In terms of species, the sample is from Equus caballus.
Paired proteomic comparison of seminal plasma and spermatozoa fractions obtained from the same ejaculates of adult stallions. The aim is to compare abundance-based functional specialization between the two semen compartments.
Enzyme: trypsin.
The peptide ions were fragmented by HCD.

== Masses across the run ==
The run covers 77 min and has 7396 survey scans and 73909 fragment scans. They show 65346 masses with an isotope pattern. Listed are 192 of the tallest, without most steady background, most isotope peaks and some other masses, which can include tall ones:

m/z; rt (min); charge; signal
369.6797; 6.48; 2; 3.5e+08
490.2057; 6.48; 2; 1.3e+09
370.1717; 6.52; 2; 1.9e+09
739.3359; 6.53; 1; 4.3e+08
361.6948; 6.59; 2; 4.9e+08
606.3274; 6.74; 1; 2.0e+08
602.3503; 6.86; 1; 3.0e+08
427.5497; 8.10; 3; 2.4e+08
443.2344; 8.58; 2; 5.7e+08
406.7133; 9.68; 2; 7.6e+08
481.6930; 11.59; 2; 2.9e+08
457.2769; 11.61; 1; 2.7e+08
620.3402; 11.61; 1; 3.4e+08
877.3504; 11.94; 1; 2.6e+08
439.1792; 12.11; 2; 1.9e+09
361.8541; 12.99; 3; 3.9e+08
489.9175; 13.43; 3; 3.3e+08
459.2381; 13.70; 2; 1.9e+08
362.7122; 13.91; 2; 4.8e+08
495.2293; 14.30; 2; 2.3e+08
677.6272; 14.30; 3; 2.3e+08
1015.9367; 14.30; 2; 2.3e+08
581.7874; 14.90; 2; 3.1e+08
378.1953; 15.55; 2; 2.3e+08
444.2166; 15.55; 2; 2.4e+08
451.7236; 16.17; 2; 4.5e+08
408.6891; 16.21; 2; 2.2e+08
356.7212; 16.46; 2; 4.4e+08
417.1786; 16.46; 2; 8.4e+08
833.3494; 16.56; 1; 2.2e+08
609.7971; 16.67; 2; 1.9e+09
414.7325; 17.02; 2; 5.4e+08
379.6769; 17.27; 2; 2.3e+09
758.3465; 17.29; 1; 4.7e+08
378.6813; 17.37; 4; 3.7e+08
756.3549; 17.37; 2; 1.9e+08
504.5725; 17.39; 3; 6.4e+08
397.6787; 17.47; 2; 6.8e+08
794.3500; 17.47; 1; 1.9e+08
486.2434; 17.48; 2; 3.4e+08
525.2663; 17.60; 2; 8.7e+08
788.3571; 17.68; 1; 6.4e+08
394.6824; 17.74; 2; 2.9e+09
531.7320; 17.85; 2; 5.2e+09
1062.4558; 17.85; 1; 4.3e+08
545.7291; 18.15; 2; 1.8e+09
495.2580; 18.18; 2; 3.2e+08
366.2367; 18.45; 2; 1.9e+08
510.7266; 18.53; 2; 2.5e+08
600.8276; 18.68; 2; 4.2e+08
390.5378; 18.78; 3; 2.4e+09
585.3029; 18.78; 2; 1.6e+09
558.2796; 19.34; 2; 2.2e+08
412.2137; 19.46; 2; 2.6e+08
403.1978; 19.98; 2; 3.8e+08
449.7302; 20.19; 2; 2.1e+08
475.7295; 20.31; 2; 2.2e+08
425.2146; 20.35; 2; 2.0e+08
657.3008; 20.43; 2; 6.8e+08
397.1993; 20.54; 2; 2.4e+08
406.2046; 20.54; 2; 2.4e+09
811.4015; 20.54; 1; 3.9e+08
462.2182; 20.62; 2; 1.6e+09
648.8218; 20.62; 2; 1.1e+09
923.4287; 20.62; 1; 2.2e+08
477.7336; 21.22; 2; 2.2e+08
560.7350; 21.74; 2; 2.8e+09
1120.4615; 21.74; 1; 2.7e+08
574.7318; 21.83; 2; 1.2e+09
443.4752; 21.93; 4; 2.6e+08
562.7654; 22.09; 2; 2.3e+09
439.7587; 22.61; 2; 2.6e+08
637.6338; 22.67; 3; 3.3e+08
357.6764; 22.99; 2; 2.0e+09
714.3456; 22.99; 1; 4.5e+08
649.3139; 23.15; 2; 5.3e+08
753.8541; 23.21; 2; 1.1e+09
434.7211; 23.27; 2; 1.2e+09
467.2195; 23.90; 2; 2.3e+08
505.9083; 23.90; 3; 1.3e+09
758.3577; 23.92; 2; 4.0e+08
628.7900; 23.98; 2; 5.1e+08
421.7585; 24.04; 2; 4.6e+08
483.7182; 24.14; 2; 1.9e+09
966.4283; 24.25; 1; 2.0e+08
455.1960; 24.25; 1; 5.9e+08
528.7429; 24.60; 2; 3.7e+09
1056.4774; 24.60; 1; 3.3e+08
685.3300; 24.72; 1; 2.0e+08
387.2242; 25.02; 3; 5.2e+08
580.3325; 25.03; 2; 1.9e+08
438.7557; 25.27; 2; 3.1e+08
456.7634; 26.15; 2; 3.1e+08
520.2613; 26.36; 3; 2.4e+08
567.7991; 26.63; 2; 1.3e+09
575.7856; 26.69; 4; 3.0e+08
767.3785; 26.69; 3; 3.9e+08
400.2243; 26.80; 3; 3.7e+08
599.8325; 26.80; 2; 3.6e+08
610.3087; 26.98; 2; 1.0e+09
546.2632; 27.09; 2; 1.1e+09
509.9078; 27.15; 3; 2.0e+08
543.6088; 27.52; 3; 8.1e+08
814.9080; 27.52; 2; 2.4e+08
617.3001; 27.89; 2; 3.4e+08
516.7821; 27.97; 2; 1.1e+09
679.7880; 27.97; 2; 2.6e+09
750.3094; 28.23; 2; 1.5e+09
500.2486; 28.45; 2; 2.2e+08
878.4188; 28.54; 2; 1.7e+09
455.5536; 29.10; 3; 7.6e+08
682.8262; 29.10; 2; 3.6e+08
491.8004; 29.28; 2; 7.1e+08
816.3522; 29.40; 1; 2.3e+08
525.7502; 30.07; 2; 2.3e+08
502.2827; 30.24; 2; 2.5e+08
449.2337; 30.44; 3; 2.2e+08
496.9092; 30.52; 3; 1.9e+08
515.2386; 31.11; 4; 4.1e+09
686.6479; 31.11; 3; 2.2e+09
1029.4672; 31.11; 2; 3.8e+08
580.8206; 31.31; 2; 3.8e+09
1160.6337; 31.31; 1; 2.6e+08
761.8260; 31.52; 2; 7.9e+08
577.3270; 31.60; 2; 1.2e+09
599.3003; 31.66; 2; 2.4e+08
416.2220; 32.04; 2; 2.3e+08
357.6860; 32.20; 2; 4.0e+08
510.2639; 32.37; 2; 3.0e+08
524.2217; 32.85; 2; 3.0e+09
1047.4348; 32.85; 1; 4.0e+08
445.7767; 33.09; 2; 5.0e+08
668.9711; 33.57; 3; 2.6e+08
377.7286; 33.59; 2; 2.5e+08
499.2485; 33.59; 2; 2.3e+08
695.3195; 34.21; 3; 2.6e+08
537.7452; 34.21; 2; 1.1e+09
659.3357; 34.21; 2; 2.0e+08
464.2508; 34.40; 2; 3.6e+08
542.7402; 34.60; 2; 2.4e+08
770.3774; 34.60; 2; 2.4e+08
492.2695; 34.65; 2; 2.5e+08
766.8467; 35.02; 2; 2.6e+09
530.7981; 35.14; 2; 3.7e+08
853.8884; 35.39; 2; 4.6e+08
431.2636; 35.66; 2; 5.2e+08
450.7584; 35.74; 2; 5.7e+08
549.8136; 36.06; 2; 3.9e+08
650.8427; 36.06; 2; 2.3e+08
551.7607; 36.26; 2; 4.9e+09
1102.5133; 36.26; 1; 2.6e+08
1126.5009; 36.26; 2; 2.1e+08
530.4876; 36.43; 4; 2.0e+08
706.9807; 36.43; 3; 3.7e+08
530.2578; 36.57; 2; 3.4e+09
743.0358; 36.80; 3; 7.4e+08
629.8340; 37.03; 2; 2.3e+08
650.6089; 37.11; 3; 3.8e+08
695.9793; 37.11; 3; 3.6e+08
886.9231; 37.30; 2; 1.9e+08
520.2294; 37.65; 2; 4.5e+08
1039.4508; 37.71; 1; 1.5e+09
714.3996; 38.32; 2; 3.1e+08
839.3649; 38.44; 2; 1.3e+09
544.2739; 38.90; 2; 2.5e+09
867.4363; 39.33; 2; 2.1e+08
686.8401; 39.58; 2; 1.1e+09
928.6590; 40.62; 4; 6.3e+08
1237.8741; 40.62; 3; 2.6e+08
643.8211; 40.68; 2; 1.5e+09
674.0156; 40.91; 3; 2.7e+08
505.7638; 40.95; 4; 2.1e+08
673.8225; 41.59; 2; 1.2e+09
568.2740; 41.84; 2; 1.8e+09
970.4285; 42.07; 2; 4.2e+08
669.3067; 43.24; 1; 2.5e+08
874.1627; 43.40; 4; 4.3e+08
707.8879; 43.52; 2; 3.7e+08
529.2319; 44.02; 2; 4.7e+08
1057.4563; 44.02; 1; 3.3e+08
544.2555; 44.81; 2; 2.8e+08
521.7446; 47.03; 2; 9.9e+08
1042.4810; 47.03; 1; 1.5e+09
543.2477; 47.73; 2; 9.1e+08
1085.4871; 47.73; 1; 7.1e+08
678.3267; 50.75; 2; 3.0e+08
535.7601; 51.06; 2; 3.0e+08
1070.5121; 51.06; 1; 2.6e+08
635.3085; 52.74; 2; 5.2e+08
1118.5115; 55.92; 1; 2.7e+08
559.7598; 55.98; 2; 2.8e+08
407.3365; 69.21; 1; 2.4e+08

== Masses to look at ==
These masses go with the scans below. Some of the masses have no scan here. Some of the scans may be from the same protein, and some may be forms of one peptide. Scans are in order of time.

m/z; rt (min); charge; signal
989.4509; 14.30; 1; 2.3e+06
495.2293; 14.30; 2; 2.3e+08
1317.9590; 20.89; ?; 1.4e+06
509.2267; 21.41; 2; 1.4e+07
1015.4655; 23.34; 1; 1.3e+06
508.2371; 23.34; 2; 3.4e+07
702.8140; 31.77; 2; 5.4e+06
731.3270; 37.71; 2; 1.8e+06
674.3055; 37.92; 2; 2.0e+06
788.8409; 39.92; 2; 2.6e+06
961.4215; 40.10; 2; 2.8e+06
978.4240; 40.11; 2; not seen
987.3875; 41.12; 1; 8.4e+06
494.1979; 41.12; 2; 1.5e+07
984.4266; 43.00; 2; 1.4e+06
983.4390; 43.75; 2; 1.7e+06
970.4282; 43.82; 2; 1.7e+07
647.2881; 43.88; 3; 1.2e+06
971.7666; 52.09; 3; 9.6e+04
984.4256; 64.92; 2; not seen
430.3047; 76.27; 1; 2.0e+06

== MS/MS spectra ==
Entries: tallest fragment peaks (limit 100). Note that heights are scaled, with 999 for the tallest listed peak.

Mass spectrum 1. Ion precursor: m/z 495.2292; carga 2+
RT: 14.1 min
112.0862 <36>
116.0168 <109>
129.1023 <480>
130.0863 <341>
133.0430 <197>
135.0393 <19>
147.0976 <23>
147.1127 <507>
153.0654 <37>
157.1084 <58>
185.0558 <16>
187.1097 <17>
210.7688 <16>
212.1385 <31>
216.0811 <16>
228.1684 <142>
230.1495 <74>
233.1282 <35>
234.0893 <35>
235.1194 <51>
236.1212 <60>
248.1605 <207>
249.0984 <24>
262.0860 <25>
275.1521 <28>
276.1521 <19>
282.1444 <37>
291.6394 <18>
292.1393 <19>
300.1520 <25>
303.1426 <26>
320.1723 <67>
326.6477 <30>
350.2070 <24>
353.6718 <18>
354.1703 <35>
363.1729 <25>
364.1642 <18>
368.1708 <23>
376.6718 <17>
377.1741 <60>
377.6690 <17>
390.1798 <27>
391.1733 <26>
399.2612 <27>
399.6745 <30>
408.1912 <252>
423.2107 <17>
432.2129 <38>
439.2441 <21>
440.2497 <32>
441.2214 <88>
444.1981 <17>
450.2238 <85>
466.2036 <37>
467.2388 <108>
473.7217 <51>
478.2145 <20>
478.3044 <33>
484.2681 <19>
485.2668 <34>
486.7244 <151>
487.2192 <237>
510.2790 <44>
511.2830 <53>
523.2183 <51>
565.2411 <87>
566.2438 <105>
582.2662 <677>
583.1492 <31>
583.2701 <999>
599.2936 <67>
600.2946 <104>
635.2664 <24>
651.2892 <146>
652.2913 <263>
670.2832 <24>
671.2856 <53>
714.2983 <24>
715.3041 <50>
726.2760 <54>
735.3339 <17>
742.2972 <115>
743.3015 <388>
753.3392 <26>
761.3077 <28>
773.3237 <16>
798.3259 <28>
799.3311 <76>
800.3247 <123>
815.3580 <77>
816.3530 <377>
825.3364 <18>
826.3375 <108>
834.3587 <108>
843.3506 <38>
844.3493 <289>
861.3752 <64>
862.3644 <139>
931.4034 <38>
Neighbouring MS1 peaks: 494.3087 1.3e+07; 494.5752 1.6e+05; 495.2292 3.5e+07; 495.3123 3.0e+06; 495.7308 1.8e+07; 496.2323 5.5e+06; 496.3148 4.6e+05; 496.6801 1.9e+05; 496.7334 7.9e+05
Marked peaks: 147.1127 (y1 +K) | 248.1605 (y2 +T) | 408.1912 (y3 +C[Carbamidomethyl]) | 523.2183 (y4 +D) | 670.2832 (y5 +F) | 320.1723 (b2 +RY) | 467.2388 (b3 +F) | 582.2662 (b4 +D) | 291.6394 (b4 2+) | 742.2972 (b5 +C[Carbamidomethyl]) | 843.3506 (b6 +T) | 129.1023 (y1-H2O) | 130.0863 (y1-NH3) | 230.1495 (y2-H2O) | 390.1798 (y3-H2O) | 303.1426 (b2-NH3) | 565.2411 (b4-NH3) | 825.3364 (b6-H2O) | 439.2441 (a3) | 714.2983 (a5) | 112.0862 (immonium R-NH3) | 133.0430 (immonium C(cam))
Sequence: RYFDC[Carbamidomethyl]TK (confidence 99%)

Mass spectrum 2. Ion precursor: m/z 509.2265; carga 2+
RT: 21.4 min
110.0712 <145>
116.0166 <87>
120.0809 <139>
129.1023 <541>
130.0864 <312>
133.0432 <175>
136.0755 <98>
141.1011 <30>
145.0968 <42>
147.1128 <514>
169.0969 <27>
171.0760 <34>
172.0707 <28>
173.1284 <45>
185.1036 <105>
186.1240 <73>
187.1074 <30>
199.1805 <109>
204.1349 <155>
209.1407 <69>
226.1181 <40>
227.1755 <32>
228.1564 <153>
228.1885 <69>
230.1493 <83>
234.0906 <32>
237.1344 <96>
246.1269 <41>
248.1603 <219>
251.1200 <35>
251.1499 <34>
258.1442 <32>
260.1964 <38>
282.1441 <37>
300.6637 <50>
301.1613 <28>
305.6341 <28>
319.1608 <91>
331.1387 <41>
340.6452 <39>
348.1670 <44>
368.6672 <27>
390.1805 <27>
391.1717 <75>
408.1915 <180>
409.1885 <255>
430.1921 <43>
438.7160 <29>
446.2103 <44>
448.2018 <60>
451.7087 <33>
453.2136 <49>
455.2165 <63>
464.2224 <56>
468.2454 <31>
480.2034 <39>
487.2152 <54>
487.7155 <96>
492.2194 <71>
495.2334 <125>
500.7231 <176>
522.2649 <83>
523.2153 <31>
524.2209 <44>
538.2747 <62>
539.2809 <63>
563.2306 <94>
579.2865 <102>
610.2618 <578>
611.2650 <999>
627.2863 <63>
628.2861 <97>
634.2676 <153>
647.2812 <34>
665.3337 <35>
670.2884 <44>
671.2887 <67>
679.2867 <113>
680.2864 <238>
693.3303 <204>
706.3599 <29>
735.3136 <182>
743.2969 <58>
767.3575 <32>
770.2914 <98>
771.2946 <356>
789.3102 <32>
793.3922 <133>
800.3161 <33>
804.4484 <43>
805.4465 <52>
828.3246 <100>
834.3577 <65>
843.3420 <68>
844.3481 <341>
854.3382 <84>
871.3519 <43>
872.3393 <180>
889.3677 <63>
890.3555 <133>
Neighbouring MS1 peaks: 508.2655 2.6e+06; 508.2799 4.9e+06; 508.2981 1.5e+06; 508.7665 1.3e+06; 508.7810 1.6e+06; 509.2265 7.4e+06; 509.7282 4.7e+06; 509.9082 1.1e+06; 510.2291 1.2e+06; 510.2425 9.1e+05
Against scan 1, this peptide measures about 27.99 Da heavier. Recurring here: that scan's y1, y2, y3, y4 and y5. Moved by the same mass, divided by the ion's charge: that scan's b2 to 348.1670, b3 to 495.2334, b4 to 610.2618, b4 2+ to 305.6341, b5 to 770.2914.
Marked peaks: 147.1128 (y1 +K) | 248.1603 (y2 +T) | 408.1915 (y3 +C[Carbamidomethyl]) | 523.2153 (y4 +D) | 670.2884 (y5 +F) | 185.1036 (b1 +[Formyl]-R) | 348.1670 (b2 +Y) | 495.2334 (b3 +F) | 610.2618 (b4 +D) | 305.6341 (b4 2+) | 770.2914 (b5 +C[Carbamidomethyl]) | 129.1023 (y1-H2O) | 130.0864 (y1-NH3) | 230.1493 (y2-H2O) | 390.1805 (y3-H2O) | 331.1387 (b2-NH3) | 120.0809 (immonium F) | 133.0432 (immonium C(cam)) | 136.0755 (immonium Y)
Sequence: [Formyl]-RYFDC[Carbamidomethyl]TK (confidence 85%)

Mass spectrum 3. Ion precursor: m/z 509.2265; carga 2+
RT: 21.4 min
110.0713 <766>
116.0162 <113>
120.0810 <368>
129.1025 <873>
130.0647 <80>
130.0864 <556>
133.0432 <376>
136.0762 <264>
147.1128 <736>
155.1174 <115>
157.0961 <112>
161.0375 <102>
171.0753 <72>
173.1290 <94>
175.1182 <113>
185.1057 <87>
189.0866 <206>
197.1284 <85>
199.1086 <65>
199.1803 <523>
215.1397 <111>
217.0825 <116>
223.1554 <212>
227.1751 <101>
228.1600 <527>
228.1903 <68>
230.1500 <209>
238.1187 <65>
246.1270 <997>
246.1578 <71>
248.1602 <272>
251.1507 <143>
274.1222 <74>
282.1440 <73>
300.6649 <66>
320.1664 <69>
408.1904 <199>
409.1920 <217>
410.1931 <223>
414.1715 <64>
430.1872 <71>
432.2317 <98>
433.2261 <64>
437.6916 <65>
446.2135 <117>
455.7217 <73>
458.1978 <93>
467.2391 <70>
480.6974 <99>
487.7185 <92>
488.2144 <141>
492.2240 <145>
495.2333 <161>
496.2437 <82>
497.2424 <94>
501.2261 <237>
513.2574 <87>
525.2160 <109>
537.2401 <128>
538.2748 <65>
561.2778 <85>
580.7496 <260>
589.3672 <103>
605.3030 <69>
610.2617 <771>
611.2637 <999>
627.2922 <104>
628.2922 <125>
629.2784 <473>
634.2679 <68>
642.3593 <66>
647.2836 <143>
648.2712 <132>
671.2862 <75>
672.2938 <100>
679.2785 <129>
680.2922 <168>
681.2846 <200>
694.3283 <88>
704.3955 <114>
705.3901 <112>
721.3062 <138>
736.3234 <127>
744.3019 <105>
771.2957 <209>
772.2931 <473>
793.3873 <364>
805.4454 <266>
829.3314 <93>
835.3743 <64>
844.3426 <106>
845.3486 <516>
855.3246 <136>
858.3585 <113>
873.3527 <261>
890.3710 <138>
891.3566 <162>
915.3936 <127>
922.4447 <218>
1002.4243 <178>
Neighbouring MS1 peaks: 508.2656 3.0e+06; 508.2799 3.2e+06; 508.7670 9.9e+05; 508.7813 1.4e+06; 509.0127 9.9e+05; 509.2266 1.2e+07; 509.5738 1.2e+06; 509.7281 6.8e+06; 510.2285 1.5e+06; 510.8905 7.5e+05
Same precursor as scan 2 and at about the same time. Recurring here: scan 2's b1, b3, b4, y1, y2 and y3.
Marked peaks: 147.1128 (y1 +K) | 248.1602 (y2 +T) | 408.1904 (y3 +C[Carbamidomethyl]) | 185.1057 (b1 +[Formyl]-R) | 495.2333 (b3 +YF) | 610.2617 (b4 +D) | 129.1025 (y1-H2O) | 130.0864 (y1-NH3) | 230.1500 (y2-H2O) | 467.2391 (a3) | 120.0810 (immonium F) | 133.0432 (immonium C(cam)) | 136.0762 (immonium Y)
Sequence: [Formyl]-RYFDC[Carbamidomethyl]TK (confidence 80%)

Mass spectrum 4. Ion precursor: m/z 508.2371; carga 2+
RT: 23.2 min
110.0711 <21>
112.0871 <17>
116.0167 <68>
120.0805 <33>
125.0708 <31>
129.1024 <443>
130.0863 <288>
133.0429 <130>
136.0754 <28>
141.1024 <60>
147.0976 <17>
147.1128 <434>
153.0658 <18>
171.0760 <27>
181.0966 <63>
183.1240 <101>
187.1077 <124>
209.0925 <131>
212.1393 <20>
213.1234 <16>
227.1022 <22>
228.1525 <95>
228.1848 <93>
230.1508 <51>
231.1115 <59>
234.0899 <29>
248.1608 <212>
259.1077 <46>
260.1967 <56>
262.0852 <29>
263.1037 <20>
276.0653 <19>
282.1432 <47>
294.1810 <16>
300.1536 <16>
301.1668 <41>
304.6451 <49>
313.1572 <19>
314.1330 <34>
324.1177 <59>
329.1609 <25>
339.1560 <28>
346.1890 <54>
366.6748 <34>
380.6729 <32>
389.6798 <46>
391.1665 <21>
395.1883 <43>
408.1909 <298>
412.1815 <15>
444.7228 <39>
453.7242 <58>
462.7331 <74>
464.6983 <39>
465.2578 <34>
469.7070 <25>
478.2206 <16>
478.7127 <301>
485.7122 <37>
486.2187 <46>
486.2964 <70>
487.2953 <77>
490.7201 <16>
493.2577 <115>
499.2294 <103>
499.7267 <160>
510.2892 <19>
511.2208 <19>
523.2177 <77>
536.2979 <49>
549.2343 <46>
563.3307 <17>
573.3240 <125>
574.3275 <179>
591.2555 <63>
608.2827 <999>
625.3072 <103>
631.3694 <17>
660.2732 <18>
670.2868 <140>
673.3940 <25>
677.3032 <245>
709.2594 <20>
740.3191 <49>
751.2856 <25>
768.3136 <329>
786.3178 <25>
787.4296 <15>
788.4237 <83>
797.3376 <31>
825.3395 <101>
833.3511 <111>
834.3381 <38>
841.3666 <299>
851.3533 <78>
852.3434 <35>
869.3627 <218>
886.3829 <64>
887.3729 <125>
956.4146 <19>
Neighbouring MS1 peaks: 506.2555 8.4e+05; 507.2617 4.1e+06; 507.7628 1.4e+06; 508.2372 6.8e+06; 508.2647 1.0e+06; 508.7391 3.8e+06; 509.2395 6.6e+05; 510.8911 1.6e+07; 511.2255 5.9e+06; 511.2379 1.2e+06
Compared with scan 1, this peptide measures about 26.02 Da heavier. The peaks in common include that scan's y1, y2, y3, y4 and y5. Moved by the same mass, divided by the ion's charge: scan 1's b2 to 346.1890, b3 to 493.2577, b4 to 608.2827, b4 2+ to 304.6451, b5 to 768.3136.
Marked peaks: 147.1128 (y1 +K) | 248.1608 (y2 +T) | 408.1909 (y3 +C[Carbamidomethyl]) | 523.2177 (y4 +D) | 670.2868 (y5 +F) | 833.3511 (y6 +Y) | 183.1240 (b1 +[Delta:H(2)C(2)]-R) | 346.1890 (b2 +Y) | 493.2577 (b3 +F) | 608.2827 (b4 +D) | 304.6451 (b4 2+) | 768.3136 (b5 +C[Carbamidomethyl]) | 869.3627 (b6 +T) | 129.1024 (y1-H2O) | 130.0863 (y1-NH3) | 230.1508 (y2-H2O) | 391.1665 (y3-NH3) | 329.1609 (b2-NH3) | 591.2555 (b4-NH3) | 751.2856 (b5-NH3) | 851.3533 (b6-H2O) | 465.2578 (a3) | 740.3191 (a5) | 841.3666 (a6) | 499.2294 (parent-H2O 2+) | 499.7267 (parent-NH3 2+) | 234.0899 (int. C[Carbamidomethyl]T-CO) | 262.0852 (int. C[Carbamidomethyl]T) | 263.1037 (int. FD) | 276.0653 (int. DC[Carbamidomethyl]) | 112.0871 (immonium R-NH3) | 120.0805 (immonium F) | 133.0429 (immonium C(cam)) | 136.0754 (immonium Y)
Sequence: [Delta:H(2)C(2)]-RYFDC[Carbamidomethyl]TK (confidence 90%)

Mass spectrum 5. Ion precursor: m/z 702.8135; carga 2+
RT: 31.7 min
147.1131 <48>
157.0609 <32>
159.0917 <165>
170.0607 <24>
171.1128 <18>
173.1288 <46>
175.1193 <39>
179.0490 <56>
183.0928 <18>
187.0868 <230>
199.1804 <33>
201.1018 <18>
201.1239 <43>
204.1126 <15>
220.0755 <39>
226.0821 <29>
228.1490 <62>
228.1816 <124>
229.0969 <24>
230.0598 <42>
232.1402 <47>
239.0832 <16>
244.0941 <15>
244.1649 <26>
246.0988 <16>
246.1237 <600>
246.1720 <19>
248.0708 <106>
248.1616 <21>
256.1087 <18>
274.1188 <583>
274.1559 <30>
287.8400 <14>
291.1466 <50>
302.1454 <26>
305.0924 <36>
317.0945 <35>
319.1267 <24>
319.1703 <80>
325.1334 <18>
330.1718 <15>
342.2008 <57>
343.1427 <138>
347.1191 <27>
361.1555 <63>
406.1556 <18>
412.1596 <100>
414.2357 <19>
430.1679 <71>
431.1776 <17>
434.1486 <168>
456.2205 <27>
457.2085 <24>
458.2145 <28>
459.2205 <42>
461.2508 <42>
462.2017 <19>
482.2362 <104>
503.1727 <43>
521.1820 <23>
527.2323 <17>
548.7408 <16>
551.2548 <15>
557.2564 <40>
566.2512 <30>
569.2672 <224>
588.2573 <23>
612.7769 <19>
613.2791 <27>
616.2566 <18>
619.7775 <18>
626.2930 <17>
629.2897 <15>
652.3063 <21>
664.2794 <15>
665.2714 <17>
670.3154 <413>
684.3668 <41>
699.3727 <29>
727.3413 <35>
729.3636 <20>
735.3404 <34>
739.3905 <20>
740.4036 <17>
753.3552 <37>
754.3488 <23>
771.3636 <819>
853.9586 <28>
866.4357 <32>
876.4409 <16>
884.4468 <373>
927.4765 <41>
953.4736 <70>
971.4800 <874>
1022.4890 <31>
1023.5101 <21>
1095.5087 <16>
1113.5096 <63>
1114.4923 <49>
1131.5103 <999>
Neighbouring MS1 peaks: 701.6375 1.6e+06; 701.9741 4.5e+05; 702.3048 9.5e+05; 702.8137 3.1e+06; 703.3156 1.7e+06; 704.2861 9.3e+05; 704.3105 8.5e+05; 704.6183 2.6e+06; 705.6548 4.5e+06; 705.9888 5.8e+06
Marked peaks: 175.1193 (y1 +R) | 232.1402 (y2 +G) | 319.1703 (y3 +S) | 482.2362 (y4 +Y) | 569.2672 (y5 +S) | 670.3154 (y6 +T) | 771.3636 (y7 +T) | 884.4468 (y8 +L) | 971.4800 (y9 +S) | 1131.5103 (y10 +C[Carbamidomethyl]) | 274.1188 (b2 +SW) | 434.1486 (b3 +C[Carbamidomethyl]) | 521.1820 (b4 +S) | 302.1454 (y3-NH3) | 551.2548 (y5-H2O) | 652.3063 (y6-H2O) | 753.3552 (y7-H2O) | 866.4357 (y8-H2O) | 953.4736 (y9-H2O) | 1113.5096 (y10-H2O) | 1114.4923 (y10-NH3) | 557.2564 (y10-H2O 2+) | 256.1087 (b2-H2O) | 503.1727 (b4-H2O) | 616.2566 (b5-H2O) | 246.1237 (a2) | 406.1556 (a3) | 173.1288 (int. SL-CO) | 201.1239 (int. SL) | 220.0755 (int. C[Carbamidomethyl]S-CO) | 230.0598 (int. C[Carbamidomethyl]S-H2O) | 248.0708 (int. C[Carbamidomethyl]S) | 343.1427 (int. C[Carbamidomethyl]SL-H2O) | 347.1191 (int. WC[Carbamidomethyl]) | 361.1555 (int. C[Carbamidomethyl]SL) | 462.2017 (int. C[Carbamidomethyl]SLT) | 159.0917 (immonium W)
Sequence: SWC[Carbamidomethyl]SLTTSYSGR (confidence 99%)

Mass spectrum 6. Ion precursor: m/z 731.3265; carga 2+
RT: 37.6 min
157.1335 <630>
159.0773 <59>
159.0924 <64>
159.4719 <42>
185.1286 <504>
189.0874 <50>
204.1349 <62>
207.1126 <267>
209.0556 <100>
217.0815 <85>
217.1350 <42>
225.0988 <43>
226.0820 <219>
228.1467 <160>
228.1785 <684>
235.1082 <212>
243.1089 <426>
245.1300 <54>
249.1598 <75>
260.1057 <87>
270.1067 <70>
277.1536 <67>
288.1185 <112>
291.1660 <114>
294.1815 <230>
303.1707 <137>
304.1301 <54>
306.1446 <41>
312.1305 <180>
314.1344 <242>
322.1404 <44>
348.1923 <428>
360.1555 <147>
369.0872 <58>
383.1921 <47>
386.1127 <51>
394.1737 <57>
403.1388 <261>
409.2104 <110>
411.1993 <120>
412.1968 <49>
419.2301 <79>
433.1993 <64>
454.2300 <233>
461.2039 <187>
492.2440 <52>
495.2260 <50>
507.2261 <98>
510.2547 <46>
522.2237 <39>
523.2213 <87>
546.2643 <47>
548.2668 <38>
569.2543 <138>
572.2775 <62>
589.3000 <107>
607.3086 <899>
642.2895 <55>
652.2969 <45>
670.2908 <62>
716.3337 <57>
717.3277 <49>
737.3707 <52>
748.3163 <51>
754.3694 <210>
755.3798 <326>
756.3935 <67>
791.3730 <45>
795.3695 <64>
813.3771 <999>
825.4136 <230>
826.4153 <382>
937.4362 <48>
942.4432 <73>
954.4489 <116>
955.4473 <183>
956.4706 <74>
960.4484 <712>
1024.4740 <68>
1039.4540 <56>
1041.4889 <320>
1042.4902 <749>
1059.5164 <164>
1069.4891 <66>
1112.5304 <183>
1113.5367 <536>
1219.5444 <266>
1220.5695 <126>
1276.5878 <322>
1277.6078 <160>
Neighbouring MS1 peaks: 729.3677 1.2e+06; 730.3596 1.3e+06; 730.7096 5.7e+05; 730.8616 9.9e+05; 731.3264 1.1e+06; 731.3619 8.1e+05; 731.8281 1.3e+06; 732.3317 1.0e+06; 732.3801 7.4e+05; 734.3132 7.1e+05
Marked peaks: 204.1349 (y2 +GK) | 291.1660 (y3 +S) | 454.2300 (y4 +Y) | 569.2543 (y5 +D) | 813.3771 (y7 +PF) | 960.4484 (y8 +F) | 1059.5164 (y9 +V) | 1219.5444 (y10 +C[Carbamidomethyl]) | 243.1089 (b2 +NQ) | 403.1388 (b3 +C[Carbamidomethyl]) | 795.3695 (y7-H2O) | 942.4432 (y8-H2O) | 1042.4902 (y9-NH3) | 225.0988 (b2-H2O) | 226.0820 (b2-NH3) | 386.1127 (b3-NH3) | 360.1555 (int. PFD) | 507.2261 (int. FPFD) | 523.2213 (int. PFDY)
Sequence: NQC[Carbamidomethyl]VFPFDYSGK (confidence 99%)

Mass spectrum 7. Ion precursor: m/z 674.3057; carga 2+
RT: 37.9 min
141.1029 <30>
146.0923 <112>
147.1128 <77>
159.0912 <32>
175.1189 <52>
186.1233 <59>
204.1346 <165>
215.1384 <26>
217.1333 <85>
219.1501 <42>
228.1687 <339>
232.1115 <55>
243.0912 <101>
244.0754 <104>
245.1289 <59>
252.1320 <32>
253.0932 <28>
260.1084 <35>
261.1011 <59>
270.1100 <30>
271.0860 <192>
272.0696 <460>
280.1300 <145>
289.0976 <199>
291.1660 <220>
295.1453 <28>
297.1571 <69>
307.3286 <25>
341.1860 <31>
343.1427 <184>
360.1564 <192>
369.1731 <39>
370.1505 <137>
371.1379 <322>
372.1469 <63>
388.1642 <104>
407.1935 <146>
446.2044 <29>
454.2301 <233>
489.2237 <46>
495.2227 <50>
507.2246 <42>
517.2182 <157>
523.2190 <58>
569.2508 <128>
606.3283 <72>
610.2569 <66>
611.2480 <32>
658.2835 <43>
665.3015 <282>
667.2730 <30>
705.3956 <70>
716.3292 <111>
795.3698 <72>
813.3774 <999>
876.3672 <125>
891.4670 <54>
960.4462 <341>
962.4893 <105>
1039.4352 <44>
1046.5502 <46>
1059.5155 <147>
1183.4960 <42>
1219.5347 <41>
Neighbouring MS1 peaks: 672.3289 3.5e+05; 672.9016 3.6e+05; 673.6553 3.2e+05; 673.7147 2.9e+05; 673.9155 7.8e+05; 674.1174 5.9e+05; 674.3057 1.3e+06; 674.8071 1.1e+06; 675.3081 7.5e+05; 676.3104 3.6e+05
Relative to scan 6, this peptide measures about 114.04 Da lighter. Shared peaks include that scan's y2, y3, y4, y5, y7, y8, y9 and y10. Shifted by that mass: that scan's b3 to 289.0976 (b2 here).
Marked peaks: 147.1128 (y1 +K) | 204.1346 (y2 +G) | 291.1660 (y3 +S) | 454.2301 (y4 +Y) | 569.2508 (y5 +D) | 716.3292 (y6 +F) | 813.3774 (y7 +P) | 407.1935 (y7 2+) | 960.4462 (y8 +F) | 1059.5155 (y9 +V) | 1219.5347 (y10 +C[Carbamidomethyl]) | 289.0976 (b2 +QC[Carbamidomethyl]) | 388.1642 (b3 +V) | 186.1233 (y2-H2O) | 795.3698 (y7-H2O) | 271.0860 (b2-H2O) | 272.0696 (b2-NH3) | 370.1505 (b3-H2O) | 371.1379 (b3-NH3) | 517.2182 (b4-H2O) | 876.3672 (b7-H2O) | 1039.4352 (b8-H2O) | 1183.4960 (b10-H2O) | 261.1011 (a2) | 665.3015 (parent-H2O 2+) | 217.1333 (int. FP-CO) | 232.1115 (int. C[Carbamidomethyl]V-CO) | 245.1289 (int. FP) | 260.1084 (int. C[Carbamidomethyl]V) | 360.1564 (int. PFD) | 507.2246 (int. FPFD) | 523.2190 (int. PFDY) | 667.2730 (int. PFDYSG)
Sequence: QC[Carbamidomethyl]VFPFDYSGK (confidence 99%)

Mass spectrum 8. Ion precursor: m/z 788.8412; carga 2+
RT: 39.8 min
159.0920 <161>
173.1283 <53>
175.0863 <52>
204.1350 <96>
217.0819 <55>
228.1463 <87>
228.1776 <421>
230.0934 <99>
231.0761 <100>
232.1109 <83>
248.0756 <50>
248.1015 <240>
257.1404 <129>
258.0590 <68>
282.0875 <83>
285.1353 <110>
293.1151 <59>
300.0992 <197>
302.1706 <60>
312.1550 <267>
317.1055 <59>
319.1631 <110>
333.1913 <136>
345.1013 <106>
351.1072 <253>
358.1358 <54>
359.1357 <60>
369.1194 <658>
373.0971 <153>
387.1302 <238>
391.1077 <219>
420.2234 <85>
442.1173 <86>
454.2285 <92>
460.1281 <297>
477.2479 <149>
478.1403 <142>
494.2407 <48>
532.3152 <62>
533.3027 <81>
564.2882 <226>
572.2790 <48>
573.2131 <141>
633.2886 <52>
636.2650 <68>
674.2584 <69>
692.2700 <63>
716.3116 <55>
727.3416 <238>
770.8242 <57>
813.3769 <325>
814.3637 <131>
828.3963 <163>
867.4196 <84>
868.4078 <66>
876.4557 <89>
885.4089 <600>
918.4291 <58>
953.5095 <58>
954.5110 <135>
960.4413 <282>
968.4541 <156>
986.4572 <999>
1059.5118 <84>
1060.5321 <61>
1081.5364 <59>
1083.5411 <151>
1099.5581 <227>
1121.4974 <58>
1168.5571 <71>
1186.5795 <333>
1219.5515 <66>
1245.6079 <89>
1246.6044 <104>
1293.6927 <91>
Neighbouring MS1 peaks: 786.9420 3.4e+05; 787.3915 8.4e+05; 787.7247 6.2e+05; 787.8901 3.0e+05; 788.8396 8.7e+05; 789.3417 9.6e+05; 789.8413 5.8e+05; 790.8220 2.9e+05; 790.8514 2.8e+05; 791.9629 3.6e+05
Against scan 6, this peptide measures about 115.03 Da heavier. The peaks in common include scan 6's y2, y4, y7, y8, y9 and y10. Shifted by that mass: scan 6's b2 to 358.1358 (b3 here).
Marked peaks: 204.1350 (y2 +GK) | 454.2285 (y4 +YS) | 716.3116 (y6 +FD) | 813.3769 (y7 +P) | 960.4413 (y8 +F) | 1059.5118 (y9 +V) | 1219.5515 (y10 +C[Carbamidomethyl]) | 358.1358 (b3 +DNQ)
Sequence: DNQC[Carbamidomethyl]VFPFDYSGK (confidence 90%)

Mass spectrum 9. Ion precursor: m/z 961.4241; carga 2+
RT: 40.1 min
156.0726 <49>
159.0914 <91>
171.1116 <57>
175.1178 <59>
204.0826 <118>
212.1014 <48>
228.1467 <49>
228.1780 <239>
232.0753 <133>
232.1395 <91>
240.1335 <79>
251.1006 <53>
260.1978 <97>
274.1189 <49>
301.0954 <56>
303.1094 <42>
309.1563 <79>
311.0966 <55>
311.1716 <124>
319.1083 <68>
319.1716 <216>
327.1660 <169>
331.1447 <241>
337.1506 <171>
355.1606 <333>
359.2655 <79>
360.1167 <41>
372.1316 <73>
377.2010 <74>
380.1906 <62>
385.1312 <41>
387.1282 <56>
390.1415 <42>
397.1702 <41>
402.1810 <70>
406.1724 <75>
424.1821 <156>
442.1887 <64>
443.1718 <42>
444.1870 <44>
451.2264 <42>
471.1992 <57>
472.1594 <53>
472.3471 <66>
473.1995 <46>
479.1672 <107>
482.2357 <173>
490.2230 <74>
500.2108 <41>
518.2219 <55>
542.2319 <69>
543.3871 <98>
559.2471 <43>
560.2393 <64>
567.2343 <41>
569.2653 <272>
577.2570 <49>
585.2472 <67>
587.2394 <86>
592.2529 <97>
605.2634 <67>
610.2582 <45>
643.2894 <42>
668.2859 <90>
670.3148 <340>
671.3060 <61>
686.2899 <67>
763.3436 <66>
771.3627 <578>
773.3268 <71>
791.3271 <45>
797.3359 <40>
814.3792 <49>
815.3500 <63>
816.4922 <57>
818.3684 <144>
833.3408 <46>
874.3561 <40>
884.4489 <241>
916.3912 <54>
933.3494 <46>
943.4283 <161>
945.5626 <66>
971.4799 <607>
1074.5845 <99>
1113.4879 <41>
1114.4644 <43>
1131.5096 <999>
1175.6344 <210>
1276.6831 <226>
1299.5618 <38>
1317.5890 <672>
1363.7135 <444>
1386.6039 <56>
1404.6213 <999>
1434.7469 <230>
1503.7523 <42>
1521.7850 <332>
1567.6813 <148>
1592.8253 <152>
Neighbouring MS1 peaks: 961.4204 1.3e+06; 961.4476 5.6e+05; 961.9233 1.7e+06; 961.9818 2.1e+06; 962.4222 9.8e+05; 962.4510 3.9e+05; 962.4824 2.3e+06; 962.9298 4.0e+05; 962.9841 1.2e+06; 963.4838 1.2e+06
Relative to scan 5, this peptide measures about 517.22 Da heavier. Recurring here: that scan's y3, y4, y5, y6, y7, y8, y9 and y10. Shifted by that mass: that scan's b2 to 791.3271 (b7 here).
Marked peaks: 175.1178 (y1 +R) | 232.1395 (y2 +G) | 319.1716 (y3 +S) | 482.2357 (y4 +Y) | 569.2653 (y5 +S) | 670.3148 (y6 +T) | 771.3627 (y7 +T) | 884.4489 (y8 +L) | 971.4799 (y9 +S) | 1131.5096 (y10 +C[Carbamidomethyl]) | 1317.5890 (y11 +W) | 1404.6213 (y12 +S) | 1567.6813 (y13 +Y) | 355.1606 (b4) | 518.2219 (b5 +Y) | 605.2634 (b6 +S) | 791.3271 (b7 +W) | 1113.4879 (y10-H2O) | 1386.6039 (y12-H2O) | 337.1506 (b4-H2O) | 500.2108 (b5-H2O) | 587.2394 (b6-H2O) | 773.3268 (b7-H2O) | 933.3494 (b8-H2O) | 327.1660 (a4) | 577.2570 (a6) | 763.3436 (a7) | 251.1006 (int. YS) | 274.1189 (int. SW) | 159.0914 (immonium W)
Sequence: D[Dehydrated]GSLYSWC[Carbamidomethyl]SLTTSYSGR (confidence 55%) or DGS[Dehydrated]LYSWC[Carbamidomethyl]SLTTSYSGR (confidence 30%)

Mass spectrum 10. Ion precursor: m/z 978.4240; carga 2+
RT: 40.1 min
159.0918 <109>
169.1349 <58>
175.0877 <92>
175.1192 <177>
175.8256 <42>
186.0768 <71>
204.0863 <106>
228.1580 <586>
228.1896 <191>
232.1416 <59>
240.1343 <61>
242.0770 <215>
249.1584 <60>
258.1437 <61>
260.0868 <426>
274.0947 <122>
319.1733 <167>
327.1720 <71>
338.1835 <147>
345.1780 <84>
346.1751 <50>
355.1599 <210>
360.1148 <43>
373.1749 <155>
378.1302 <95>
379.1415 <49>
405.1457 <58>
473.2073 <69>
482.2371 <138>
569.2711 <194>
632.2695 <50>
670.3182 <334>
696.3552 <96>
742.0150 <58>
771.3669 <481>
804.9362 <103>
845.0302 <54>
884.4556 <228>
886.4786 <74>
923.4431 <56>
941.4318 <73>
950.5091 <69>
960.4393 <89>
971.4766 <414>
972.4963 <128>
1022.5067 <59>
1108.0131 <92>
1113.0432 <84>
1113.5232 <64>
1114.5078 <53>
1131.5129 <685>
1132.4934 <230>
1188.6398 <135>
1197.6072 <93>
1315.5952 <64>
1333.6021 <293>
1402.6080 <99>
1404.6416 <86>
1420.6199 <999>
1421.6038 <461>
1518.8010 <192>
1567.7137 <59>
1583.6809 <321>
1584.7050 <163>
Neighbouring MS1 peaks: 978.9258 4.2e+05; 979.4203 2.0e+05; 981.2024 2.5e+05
Compared with scan 5, this peptide measures about 551.22 Da heavier. The peaks in common include scan 5's y3, y4, y5, y6, y7, y8, y9 and y10.
Marked peaks: 175.1192 (y1 +R) | 232.1416 (y2 +G) | 319.1733 (y3 +S) | 482.2371 (y4 +Y) | 569.2711 (y5 +S) | 670.3182 (y6 +T) | 771.3669 (y7 +T) | 884.4556 (y8 +L) | 971.4766 (y9 +S) | 1131.5129 (y10 +C[Carbamidomethyl]) | 1333.6021 (y11 +W[Oxidation]) | 1420.6199 (y12 +S) | 1583.6809 (y13 +Y) | 260.0868 (b3 +DGS) | 373.1749 (b4 +L) | 1315.5952 (y11-H2O) | 1402.6080 (y12-H2O) | 242.0770 (b3-H2O) | 355.1599 (b4-H2O) | 345.1780 (a4) | 240.1343 (int. GSL-H2O) | 258.1437 (int. GSL) | 159.0918 (immonium W)
Sequence: DGSLYSW[Oxidation]C[Carbamidomethyl]SLTTSYSGR (confidence 90%)

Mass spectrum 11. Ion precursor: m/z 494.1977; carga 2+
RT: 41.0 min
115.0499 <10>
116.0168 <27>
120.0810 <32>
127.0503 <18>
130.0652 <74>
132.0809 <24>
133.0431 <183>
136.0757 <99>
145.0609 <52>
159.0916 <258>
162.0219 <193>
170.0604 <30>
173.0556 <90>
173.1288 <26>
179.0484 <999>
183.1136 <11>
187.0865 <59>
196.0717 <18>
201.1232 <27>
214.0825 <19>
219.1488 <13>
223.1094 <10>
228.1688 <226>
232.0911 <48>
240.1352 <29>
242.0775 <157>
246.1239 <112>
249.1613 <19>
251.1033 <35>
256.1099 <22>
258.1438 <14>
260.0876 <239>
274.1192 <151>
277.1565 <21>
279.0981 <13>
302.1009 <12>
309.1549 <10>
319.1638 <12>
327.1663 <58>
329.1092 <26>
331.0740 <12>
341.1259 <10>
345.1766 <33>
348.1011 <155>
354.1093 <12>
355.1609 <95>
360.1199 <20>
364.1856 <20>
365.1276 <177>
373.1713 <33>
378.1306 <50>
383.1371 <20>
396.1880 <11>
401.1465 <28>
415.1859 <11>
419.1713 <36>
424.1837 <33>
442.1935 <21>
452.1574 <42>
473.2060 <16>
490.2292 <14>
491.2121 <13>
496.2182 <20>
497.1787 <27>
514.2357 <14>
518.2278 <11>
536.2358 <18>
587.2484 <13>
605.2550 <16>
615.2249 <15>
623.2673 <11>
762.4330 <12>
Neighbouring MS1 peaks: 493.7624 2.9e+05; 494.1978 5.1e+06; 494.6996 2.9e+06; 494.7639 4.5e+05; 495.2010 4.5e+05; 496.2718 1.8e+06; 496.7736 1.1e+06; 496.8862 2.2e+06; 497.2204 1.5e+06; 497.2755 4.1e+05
Compared with scan 10, the neutral mass is about 968.45 Da lighter. Recurring here: scan 10's b3 and b4. Shifted by that mass: scan 10's y12 to 452.1574 (y3 here), y13 to 615.2249 (y4 here).
Marked peaks: 179.0484 (y1 +C[Carbamidomethyl]) | 365.1276 (y2 +W) | 452.1574 (y3 +S) | 615.2249 (y4 +Y) | 173.0556 (b2 +DG) | 260.0876 (b3 +S) | 373.1713 (b4 +L) | 536.2358 (b5 +Y) | 623.2673 (b6 +S) | 242.0775 (b3-H2O) | 355.1609 (b4-H2O) | 518.2278 (b5-H2O) | 605.2550 (b6-H2O) | 145.0609 (a2) | 232.0911 (a3) | 345.1766 (a4) | 173.1288 (int. SL-CO) | 183.1136 (int. SL-H2O) | 201.1232 (int. SL) | 223.1094 (int. YS-CO) | 240.1352 (int. GSL-H2O) | 246.1239 (int. SW-CO) | 249.1613 (int. LY-CO) | 251.1033 (int. YS) | 256.1099 (int. SW-H2O) | 258.1438 (int. GSL) | 274.1192 (int. SW) | 277.1565 (int. LY) | 364.1856 (int. SLY) | 133.0431 (immonium C(cam)) | 136.0757 (immonium Y) | 159.0916 (immonium W)
Sequence: DGSLYSWC[Carbamidomethyl] (confidence 99%)

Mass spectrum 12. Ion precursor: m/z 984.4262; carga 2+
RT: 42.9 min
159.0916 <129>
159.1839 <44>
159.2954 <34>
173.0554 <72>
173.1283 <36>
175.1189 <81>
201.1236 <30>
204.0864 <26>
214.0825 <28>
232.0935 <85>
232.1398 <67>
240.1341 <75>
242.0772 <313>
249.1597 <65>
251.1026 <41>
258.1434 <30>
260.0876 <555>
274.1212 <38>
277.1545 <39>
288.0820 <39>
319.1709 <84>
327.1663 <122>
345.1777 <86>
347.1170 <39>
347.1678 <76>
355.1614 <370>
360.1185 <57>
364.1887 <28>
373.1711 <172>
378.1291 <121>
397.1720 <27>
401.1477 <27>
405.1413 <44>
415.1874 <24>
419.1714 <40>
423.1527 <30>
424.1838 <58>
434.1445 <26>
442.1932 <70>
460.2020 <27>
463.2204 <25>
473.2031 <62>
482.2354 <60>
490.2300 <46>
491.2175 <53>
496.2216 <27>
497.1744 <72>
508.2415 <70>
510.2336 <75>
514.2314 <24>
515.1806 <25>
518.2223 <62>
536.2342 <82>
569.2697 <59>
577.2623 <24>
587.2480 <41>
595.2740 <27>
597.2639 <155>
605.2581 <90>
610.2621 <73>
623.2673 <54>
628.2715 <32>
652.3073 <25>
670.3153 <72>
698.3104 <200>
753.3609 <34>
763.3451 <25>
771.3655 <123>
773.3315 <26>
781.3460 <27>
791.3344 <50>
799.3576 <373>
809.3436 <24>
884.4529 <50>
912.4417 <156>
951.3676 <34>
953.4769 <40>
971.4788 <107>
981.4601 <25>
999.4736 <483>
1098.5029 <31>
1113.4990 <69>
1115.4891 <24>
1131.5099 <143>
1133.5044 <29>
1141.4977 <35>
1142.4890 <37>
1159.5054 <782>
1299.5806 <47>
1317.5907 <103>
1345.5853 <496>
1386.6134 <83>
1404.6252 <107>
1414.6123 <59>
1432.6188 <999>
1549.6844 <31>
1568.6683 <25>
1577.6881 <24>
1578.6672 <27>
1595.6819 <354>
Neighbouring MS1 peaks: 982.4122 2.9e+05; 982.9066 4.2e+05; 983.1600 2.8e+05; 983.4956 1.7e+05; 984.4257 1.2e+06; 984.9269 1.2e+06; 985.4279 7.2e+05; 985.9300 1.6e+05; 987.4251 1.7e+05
Marked peaks: 175.1189 (y1 +R) | 232.1398 (y2 +G) | 319.1709 (y3 +S) | 482.2354 (y4 +Y) | 597.2639 (y5 +S[Formyl]) | 698.3104 (y6 +T) | 799.3576 (y7 +T) | 912.4417 (y8 +L) | 999.4736 (y9 +S) | 1159.5054 (y10 +C[Carbamidomethyl]) | 1345.5853 (y11 +W) | 1432.6188 (y12 +S) | 1595.6819 (y13 +Y) | 173.0554 (b2 +DG) | 260.0876 (b3 +S) | 373.1711 (b4 +L) | 536.2342 (b5 +Y) | 623.2673 (b6 +S) | 809.3436 (b7 +W) | 781.3460 (y7-H2O) | 981.4601 (y9-H2O) | 1141.4977 (y10-H2O) | 1414.6123 (y12-H2O) | 242.0772 (b3-H2O) | 355.1614 (b4-H2O) | 518.2223 (b5-H2O) | 605.2581 (b6-H2O) | 791.3344 (b7-H2O) | 951.3676 (b8-H2O) | 232.0935 (a3) | 345.1777 (a4) | 508.2415 (a5) | 595.2740 (a6) | 173.1283 (int. SL-CO) | 201.1236 (int. SL) | 240.1341 (int. GSL-H2O) | 249.1597 (int. LY-CO) | 251.1026 (int. YS) | 258.1434 (int. GSL) | 277.1545 (int. LY) | 347.1170 (int. WC[Carbamidomethyl]) | 364.1887 (int. SLY) | 423.1527 (int. S[Formyl]YSG) | 159.0916 (immonium W)
Sequence: DGSLYSWC[Carbamidomethyl]SLTTS[Formyl]YSGR (confidence 40%) or DGSLYSWC[Carbamidomethyl]SLTTSYS[Formyl]GR (confidence 30%) or DGSLYSWC[Carbamidomethyl]SLT[Formyl]TSYSGR (confidence 10%) or DGSLYSWC[Carbamidomethyl]SLTT[Formyl]SYSGR (confidence 10%)

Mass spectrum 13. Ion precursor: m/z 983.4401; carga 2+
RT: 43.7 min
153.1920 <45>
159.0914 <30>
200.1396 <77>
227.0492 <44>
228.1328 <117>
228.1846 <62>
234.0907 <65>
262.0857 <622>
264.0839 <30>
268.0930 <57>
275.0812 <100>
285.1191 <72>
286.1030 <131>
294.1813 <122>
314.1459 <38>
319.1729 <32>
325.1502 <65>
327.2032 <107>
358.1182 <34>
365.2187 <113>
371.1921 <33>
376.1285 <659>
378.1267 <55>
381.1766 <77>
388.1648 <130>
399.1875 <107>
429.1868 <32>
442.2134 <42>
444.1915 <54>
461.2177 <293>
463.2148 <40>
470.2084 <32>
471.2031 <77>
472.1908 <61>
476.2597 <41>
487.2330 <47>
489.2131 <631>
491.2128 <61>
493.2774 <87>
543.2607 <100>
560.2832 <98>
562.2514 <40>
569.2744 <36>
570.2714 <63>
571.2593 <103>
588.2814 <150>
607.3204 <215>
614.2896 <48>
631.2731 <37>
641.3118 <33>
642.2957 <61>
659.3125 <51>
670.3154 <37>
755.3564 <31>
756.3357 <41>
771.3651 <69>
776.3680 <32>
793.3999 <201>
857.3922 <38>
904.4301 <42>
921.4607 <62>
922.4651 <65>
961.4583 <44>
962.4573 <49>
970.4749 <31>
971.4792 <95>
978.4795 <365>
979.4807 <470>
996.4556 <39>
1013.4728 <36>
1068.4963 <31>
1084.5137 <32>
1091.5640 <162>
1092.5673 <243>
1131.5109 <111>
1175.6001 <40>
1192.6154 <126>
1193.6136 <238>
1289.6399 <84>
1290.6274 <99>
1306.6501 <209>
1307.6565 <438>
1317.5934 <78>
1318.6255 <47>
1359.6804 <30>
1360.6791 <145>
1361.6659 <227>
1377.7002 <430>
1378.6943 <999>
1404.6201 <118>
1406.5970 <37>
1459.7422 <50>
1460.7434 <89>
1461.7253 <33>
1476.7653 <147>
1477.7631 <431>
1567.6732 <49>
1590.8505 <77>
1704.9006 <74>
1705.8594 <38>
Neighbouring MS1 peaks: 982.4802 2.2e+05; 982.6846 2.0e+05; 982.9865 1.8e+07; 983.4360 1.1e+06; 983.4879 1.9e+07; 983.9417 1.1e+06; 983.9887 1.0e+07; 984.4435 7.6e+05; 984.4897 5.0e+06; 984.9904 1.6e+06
Marked peaks: 319.1729 (y3 +SGR) | 670.3154 (y6 +TSY) | 771.3651 (y7 +T) | 971.4792 (y9 +SL) | 1131.5109 (y10 +C[Carbamidomethyl]) | 1317.5934 (y11 +W) | 1404.6201 (y12 +S) | 1567.6732 (y13 +Y) | 286.1030 (b3 +[Delta:H(2)C(2)]-DGS) | 399.1875 (b4 +L) | 562.2514 (b5 +Y) | 268.0930 (b3-H2O) | 381.1766 (b4-H2O) | 631.2731 (b6-H2O) | 371.1921 (a4) | 159.0914 (immonium W)
Sequence: [Delta:H(2)C(2)]-DGSLYSWC[Carbamidomethyl]SLTTSYSGR (confidence 30%)

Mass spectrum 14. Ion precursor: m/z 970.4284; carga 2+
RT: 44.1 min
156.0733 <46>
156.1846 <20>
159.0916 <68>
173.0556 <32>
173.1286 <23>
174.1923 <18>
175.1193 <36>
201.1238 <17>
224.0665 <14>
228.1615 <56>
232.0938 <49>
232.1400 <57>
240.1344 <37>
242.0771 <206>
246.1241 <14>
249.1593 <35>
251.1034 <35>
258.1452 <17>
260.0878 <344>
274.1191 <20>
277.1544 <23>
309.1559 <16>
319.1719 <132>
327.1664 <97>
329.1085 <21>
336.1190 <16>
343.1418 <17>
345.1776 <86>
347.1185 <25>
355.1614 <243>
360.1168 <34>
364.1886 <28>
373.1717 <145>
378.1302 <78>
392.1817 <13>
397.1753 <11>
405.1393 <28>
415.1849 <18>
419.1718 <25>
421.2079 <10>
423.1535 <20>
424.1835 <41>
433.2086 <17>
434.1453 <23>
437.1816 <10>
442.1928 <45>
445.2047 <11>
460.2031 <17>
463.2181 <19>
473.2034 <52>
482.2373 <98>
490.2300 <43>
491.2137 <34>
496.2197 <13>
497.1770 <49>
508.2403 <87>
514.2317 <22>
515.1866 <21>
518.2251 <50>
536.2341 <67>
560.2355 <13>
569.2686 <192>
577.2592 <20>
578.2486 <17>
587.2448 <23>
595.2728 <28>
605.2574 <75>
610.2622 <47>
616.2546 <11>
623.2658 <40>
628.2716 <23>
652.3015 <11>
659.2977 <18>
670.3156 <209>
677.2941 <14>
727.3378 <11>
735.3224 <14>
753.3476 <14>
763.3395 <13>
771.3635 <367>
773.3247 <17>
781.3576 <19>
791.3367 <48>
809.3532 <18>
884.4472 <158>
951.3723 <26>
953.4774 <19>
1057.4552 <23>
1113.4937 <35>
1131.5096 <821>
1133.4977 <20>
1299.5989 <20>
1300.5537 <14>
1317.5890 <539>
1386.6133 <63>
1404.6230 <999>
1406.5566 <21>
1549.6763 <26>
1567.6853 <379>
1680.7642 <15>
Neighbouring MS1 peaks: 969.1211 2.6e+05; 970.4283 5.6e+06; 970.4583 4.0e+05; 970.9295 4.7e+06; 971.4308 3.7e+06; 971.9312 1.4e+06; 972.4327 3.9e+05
Relative to scan 10, this peptide measures about 15.99 Da lighter. Recurring here: scan 10's y2, y3, y4, y5, y6, y7, y8 and y10. Moved by the same mass: that scan's y11 to 1317.5890, y12 to 1404.6230, y13 to 1567.6853.
Marked peaks: 175.1193 (y1 +R) | 232.1400 (y2 +G) | 319.1719 (y3 +S) | 482.2373 (y4 +Y) | 569.2686 (y5 +S) | 670.3156 (y6 +T) | 771.3635 (y7 +T) | 884.4472 (y8 +L) | 1131.5096 (y10 +C[Carbamidomethyl]S) | 1317.5890 (y11 +W) | 659.2977 (y11 2+) | 1404.6230 (y12 +S) | 1567.6853 (y13 +Y) | 1680.7642 (y14 +L) | 173.0556 (b2 +DG) | 260.0878 (b3 +S) | 373.1717 (b4 +L) | 536.2341 (b5 +Y) | 623.2658 (b6 +S) | 809.3532 (b7 +W) | 652.3015 (y6-H2O) | 753.3476 (y7-H2O) | 953.4774 (y9-H2O) | 1113.4937 (y10-H2O) | 1300.5537 (y11-NH3) | 1386.6133 (y12-H2O) | 1549.6763 (y13-H2O) | 242.0771 (b3-H2O) | 355.1614 (b4-H2O) | 518.2251 (b5-H2O) | 605.2574 (b6-H2O) | 791.3367 (b7-H2O) | 951.3723 (b8-H2O) | 232.0938 (a3) | 345.1776 (a4) | 508.2403 (a5) | 595.2728 (a6) | 173.1286 (int. SL-CO) | 201.1238 (int. SL) | 240.1344 (int. GSL-H2O) | 246.1241 (int. SW-CO) | 249.1593 (int. LY-CO) | 251.1034 (int. YS) | 258.1452 (int. GSL) | 274.1191 (int. SW) | 277.1544 (int. LY) | 347.1185 (int. WC[Carbamidomethyl]) | 364.1886 (int. SLY) | 419.1718 (int. YSW-H2O) | 421.2079 (int. GSLY) | 437.1816 (int. YSW) | 159.0916 (immonium W)
Sequence: DGSLYSWC[Carbamidomethyl]SLTTSYSGR (confidence 99%)

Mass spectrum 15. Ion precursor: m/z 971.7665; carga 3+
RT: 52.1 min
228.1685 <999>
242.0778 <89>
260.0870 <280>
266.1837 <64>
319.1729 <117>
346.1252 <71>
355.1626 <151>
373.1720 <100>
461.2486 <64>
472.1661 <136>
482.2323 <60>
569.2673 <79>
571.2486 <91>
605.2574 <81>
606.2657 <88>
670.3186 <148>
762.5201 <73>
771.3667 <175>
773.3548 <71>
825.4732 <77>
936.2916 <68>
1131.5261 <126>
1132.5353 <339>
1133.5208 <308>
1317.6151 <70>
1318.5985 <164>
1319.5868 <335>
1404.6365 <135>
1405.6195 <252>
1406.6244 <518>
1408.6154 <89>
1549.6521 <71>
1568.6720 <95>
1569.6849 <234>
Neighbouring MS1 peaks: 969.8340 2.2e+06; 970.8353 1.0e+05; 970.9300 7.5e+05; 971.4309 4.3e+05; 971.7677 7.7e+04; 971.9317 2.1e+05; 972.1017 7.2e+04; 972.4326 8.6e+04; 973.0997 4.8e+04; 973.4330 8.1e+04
Marked peaks: 319.1729 (y3 +SGR) | 482.2323 (y4 +Y) | 569.2673 (y5 +S) | 670.3186 (y6 +T) | 771.3667 (y7 +T) | 1131.5261 (y10 +C[Carbamidomethyl]SL) | 1317.6151 (y11 +W) | 1404.6365 (y12 +S) | 1549.6521 (y13-H2O) | 1132.5353 (y10 M+1)
Sequence: RYFDC[Carbamidomethyl]TKDGSLYSWC[Carbamidomethyl]SLTTSYSGR with an M+3 precursor (confidence 90%)

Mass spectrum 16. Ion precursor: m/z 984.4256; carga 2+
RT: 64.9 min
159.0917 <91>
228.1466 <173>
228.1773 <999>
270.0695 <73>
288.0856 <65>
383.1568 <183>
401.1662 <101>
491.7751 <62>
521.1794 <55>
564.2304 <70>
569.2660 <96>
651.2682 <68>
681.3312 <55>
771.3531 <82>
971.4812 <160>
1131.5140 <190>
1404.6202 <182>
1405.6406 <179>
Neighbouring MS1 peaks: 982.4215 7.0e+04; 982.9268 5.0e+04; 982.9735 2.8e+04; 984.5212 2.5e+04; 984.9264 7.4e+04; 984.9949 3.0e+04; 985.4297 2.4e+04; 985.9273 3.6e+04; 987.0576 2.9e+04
Against scan 14, the neutral mass is about 27.99 Da heavier. Shared peaks include that scan's y5, y7, y10 and y12. Moved by the same mass: scan 14's b3 to 288.0856, b4 to 401.1662, b5 to 564.2304, b6 to 651.2682.
Marked peaks: 569.2660 (y5) | 771.3531 (y7 +TT) | 971.4812 (y9 +SL) | 1131.5140 (y10 +C[Carbamidomethyl]) | 1404.6202 (y12 +SW) | 288.0856 (b3 +[Formyl]-DGS) | 401.1662 (b4 +L) | 564.2304 (b5 +Y) | 651.2682 (b6 +S) | 270.0695 (b3-H2O) | 383.1568 (b4-H2O) | 521.1794 (int. SWC[Carbamidomethyl]S) | 159.0917 (immonium W)
Sequence: [Formyl]-DGSLYSWC[Carbamidomethyl]SLTTSYSGR (confidence 85%)

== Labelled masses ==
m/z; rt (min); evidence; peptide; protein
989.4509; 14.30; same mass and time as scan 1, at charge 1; RYFDC[Carbamidomethyl]TK; Fibronectin type-II domain-containing protein (A0A3Q2I063)
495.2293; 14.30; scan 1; RYFDC[Carbamidomethyl]TK; Fibronectin type-II domain-containing protein (A0A3Q2I063)
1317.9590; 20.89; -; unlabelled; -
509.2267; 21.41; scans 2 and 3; [Formyl]-RYFDC[Carbamidomethyl]TK; Fibronectin type-II domain-containing protein (A0A3Q2I063)
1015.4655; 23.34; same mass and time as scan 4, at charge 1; [Delta:H(2)C(2)]-RYFDC[Carbamidomethyl]TK; Fibronectin type-II domain-containing protein (A0A3Q2I063)
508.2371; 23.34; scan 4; [Delta:H(2)C(2)]-RYFDC[Carbamidomethyl]TK; Fibronectin type-II domain-containing protein (A0A3Q2I063)
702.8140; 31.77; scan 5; SWC[Carbamidomethyl]SLTTSYSGR; Fibronectin type-II domain-containing protein (A0A3Q2I063)
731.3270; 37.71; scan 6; NQC[Carbamidomethyl]VFPFDYSGK; Fibronectin type-II domain-containing protein (A0A3Q2I063)
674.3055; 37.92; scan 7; QC[Carbamidomethyl]VFPFDYSGK; Fibronectin type-II domain-containing protein (A0A3Q2I063)
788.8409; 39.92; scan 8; DNQC[Carbamidomethyl]VFPFDYSGK; Fibronectin type-II domain-containing protein (A0A3Q2I063)
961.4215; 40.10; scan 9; D[Dehydrated]GSLYSWC[Carbamidomethyl]SLTTSYSGR (site uncertain); Fibronectin type-II domain-containing protein (A0A3Q2I063)
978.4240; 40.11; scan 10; DGSLYSW[Oxidation]C[Carbamidomethyl]SLTTSYSGR; Fibronectin type-II domain-containing protein (A0A3Q2I063)
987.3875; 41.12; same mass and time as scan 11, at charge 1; DGSLYSWC[Carbamidomethyl]; Fibronectin type-II domain-containing protein (A0A3Q2I063)
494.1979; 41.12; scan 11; DGSLYSWC[Carbamidomethyl]; Fibronectin type-II domain-containing protein (A0A3Q2I063)
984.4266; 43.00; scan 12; DGSLYSWC[Carbamidomethyl]SLTTS[Formyl]YSGR (site uncertain); Fibronectin type-II domain-containing protein (A0A3Q2I063)
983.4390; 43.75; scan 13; [Delta:H(2)C(2)]-DGSLYSWC[Carbamidomethyl]SLTTSYSGR (only a guess); Fibronectin type-II domain-containing protein (A0A3Q2I063), if the peptide is right
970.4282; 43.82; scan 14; DGSLYSWC[Carbamidomethyl]SLTTSYSGR; Fibronectin type-II domain-containing protein (A0A3Q2I063)
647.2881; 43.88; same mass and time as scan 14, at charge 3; DGSLYSWC[Carbamidomethyl]SLTTSYSGR; Fibronectin type-II domain-containing protein (A0A3Q2I063)
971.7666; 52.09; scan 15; RYFDC[Carbamidomethyl]TKDGSLYSWC[Carbamidomethyl]SLTTSYSGR with an M+3 precursor; Fibronectin type-II domain-containing protein (A0A3Q2I063)
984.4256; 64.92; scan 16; [Formyl]-DGSLYSWC[Carbamidomethyl]SLTTSYSGR; Fibronectin type-II domain-containing protein (A0A3Q2I063)
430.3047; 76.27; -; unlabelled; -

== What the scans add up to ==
- Scans 1, 2, 4, 5, 6, 7, 8, 9, 10, 11, 12, 14, 15 and 16: 8 peptides of Fibronectin type-II domain-containing protein (A0A3Q2I063). These scans cover residues 53-89 of its 142 residues. Scans 3 and 13 may belong here too.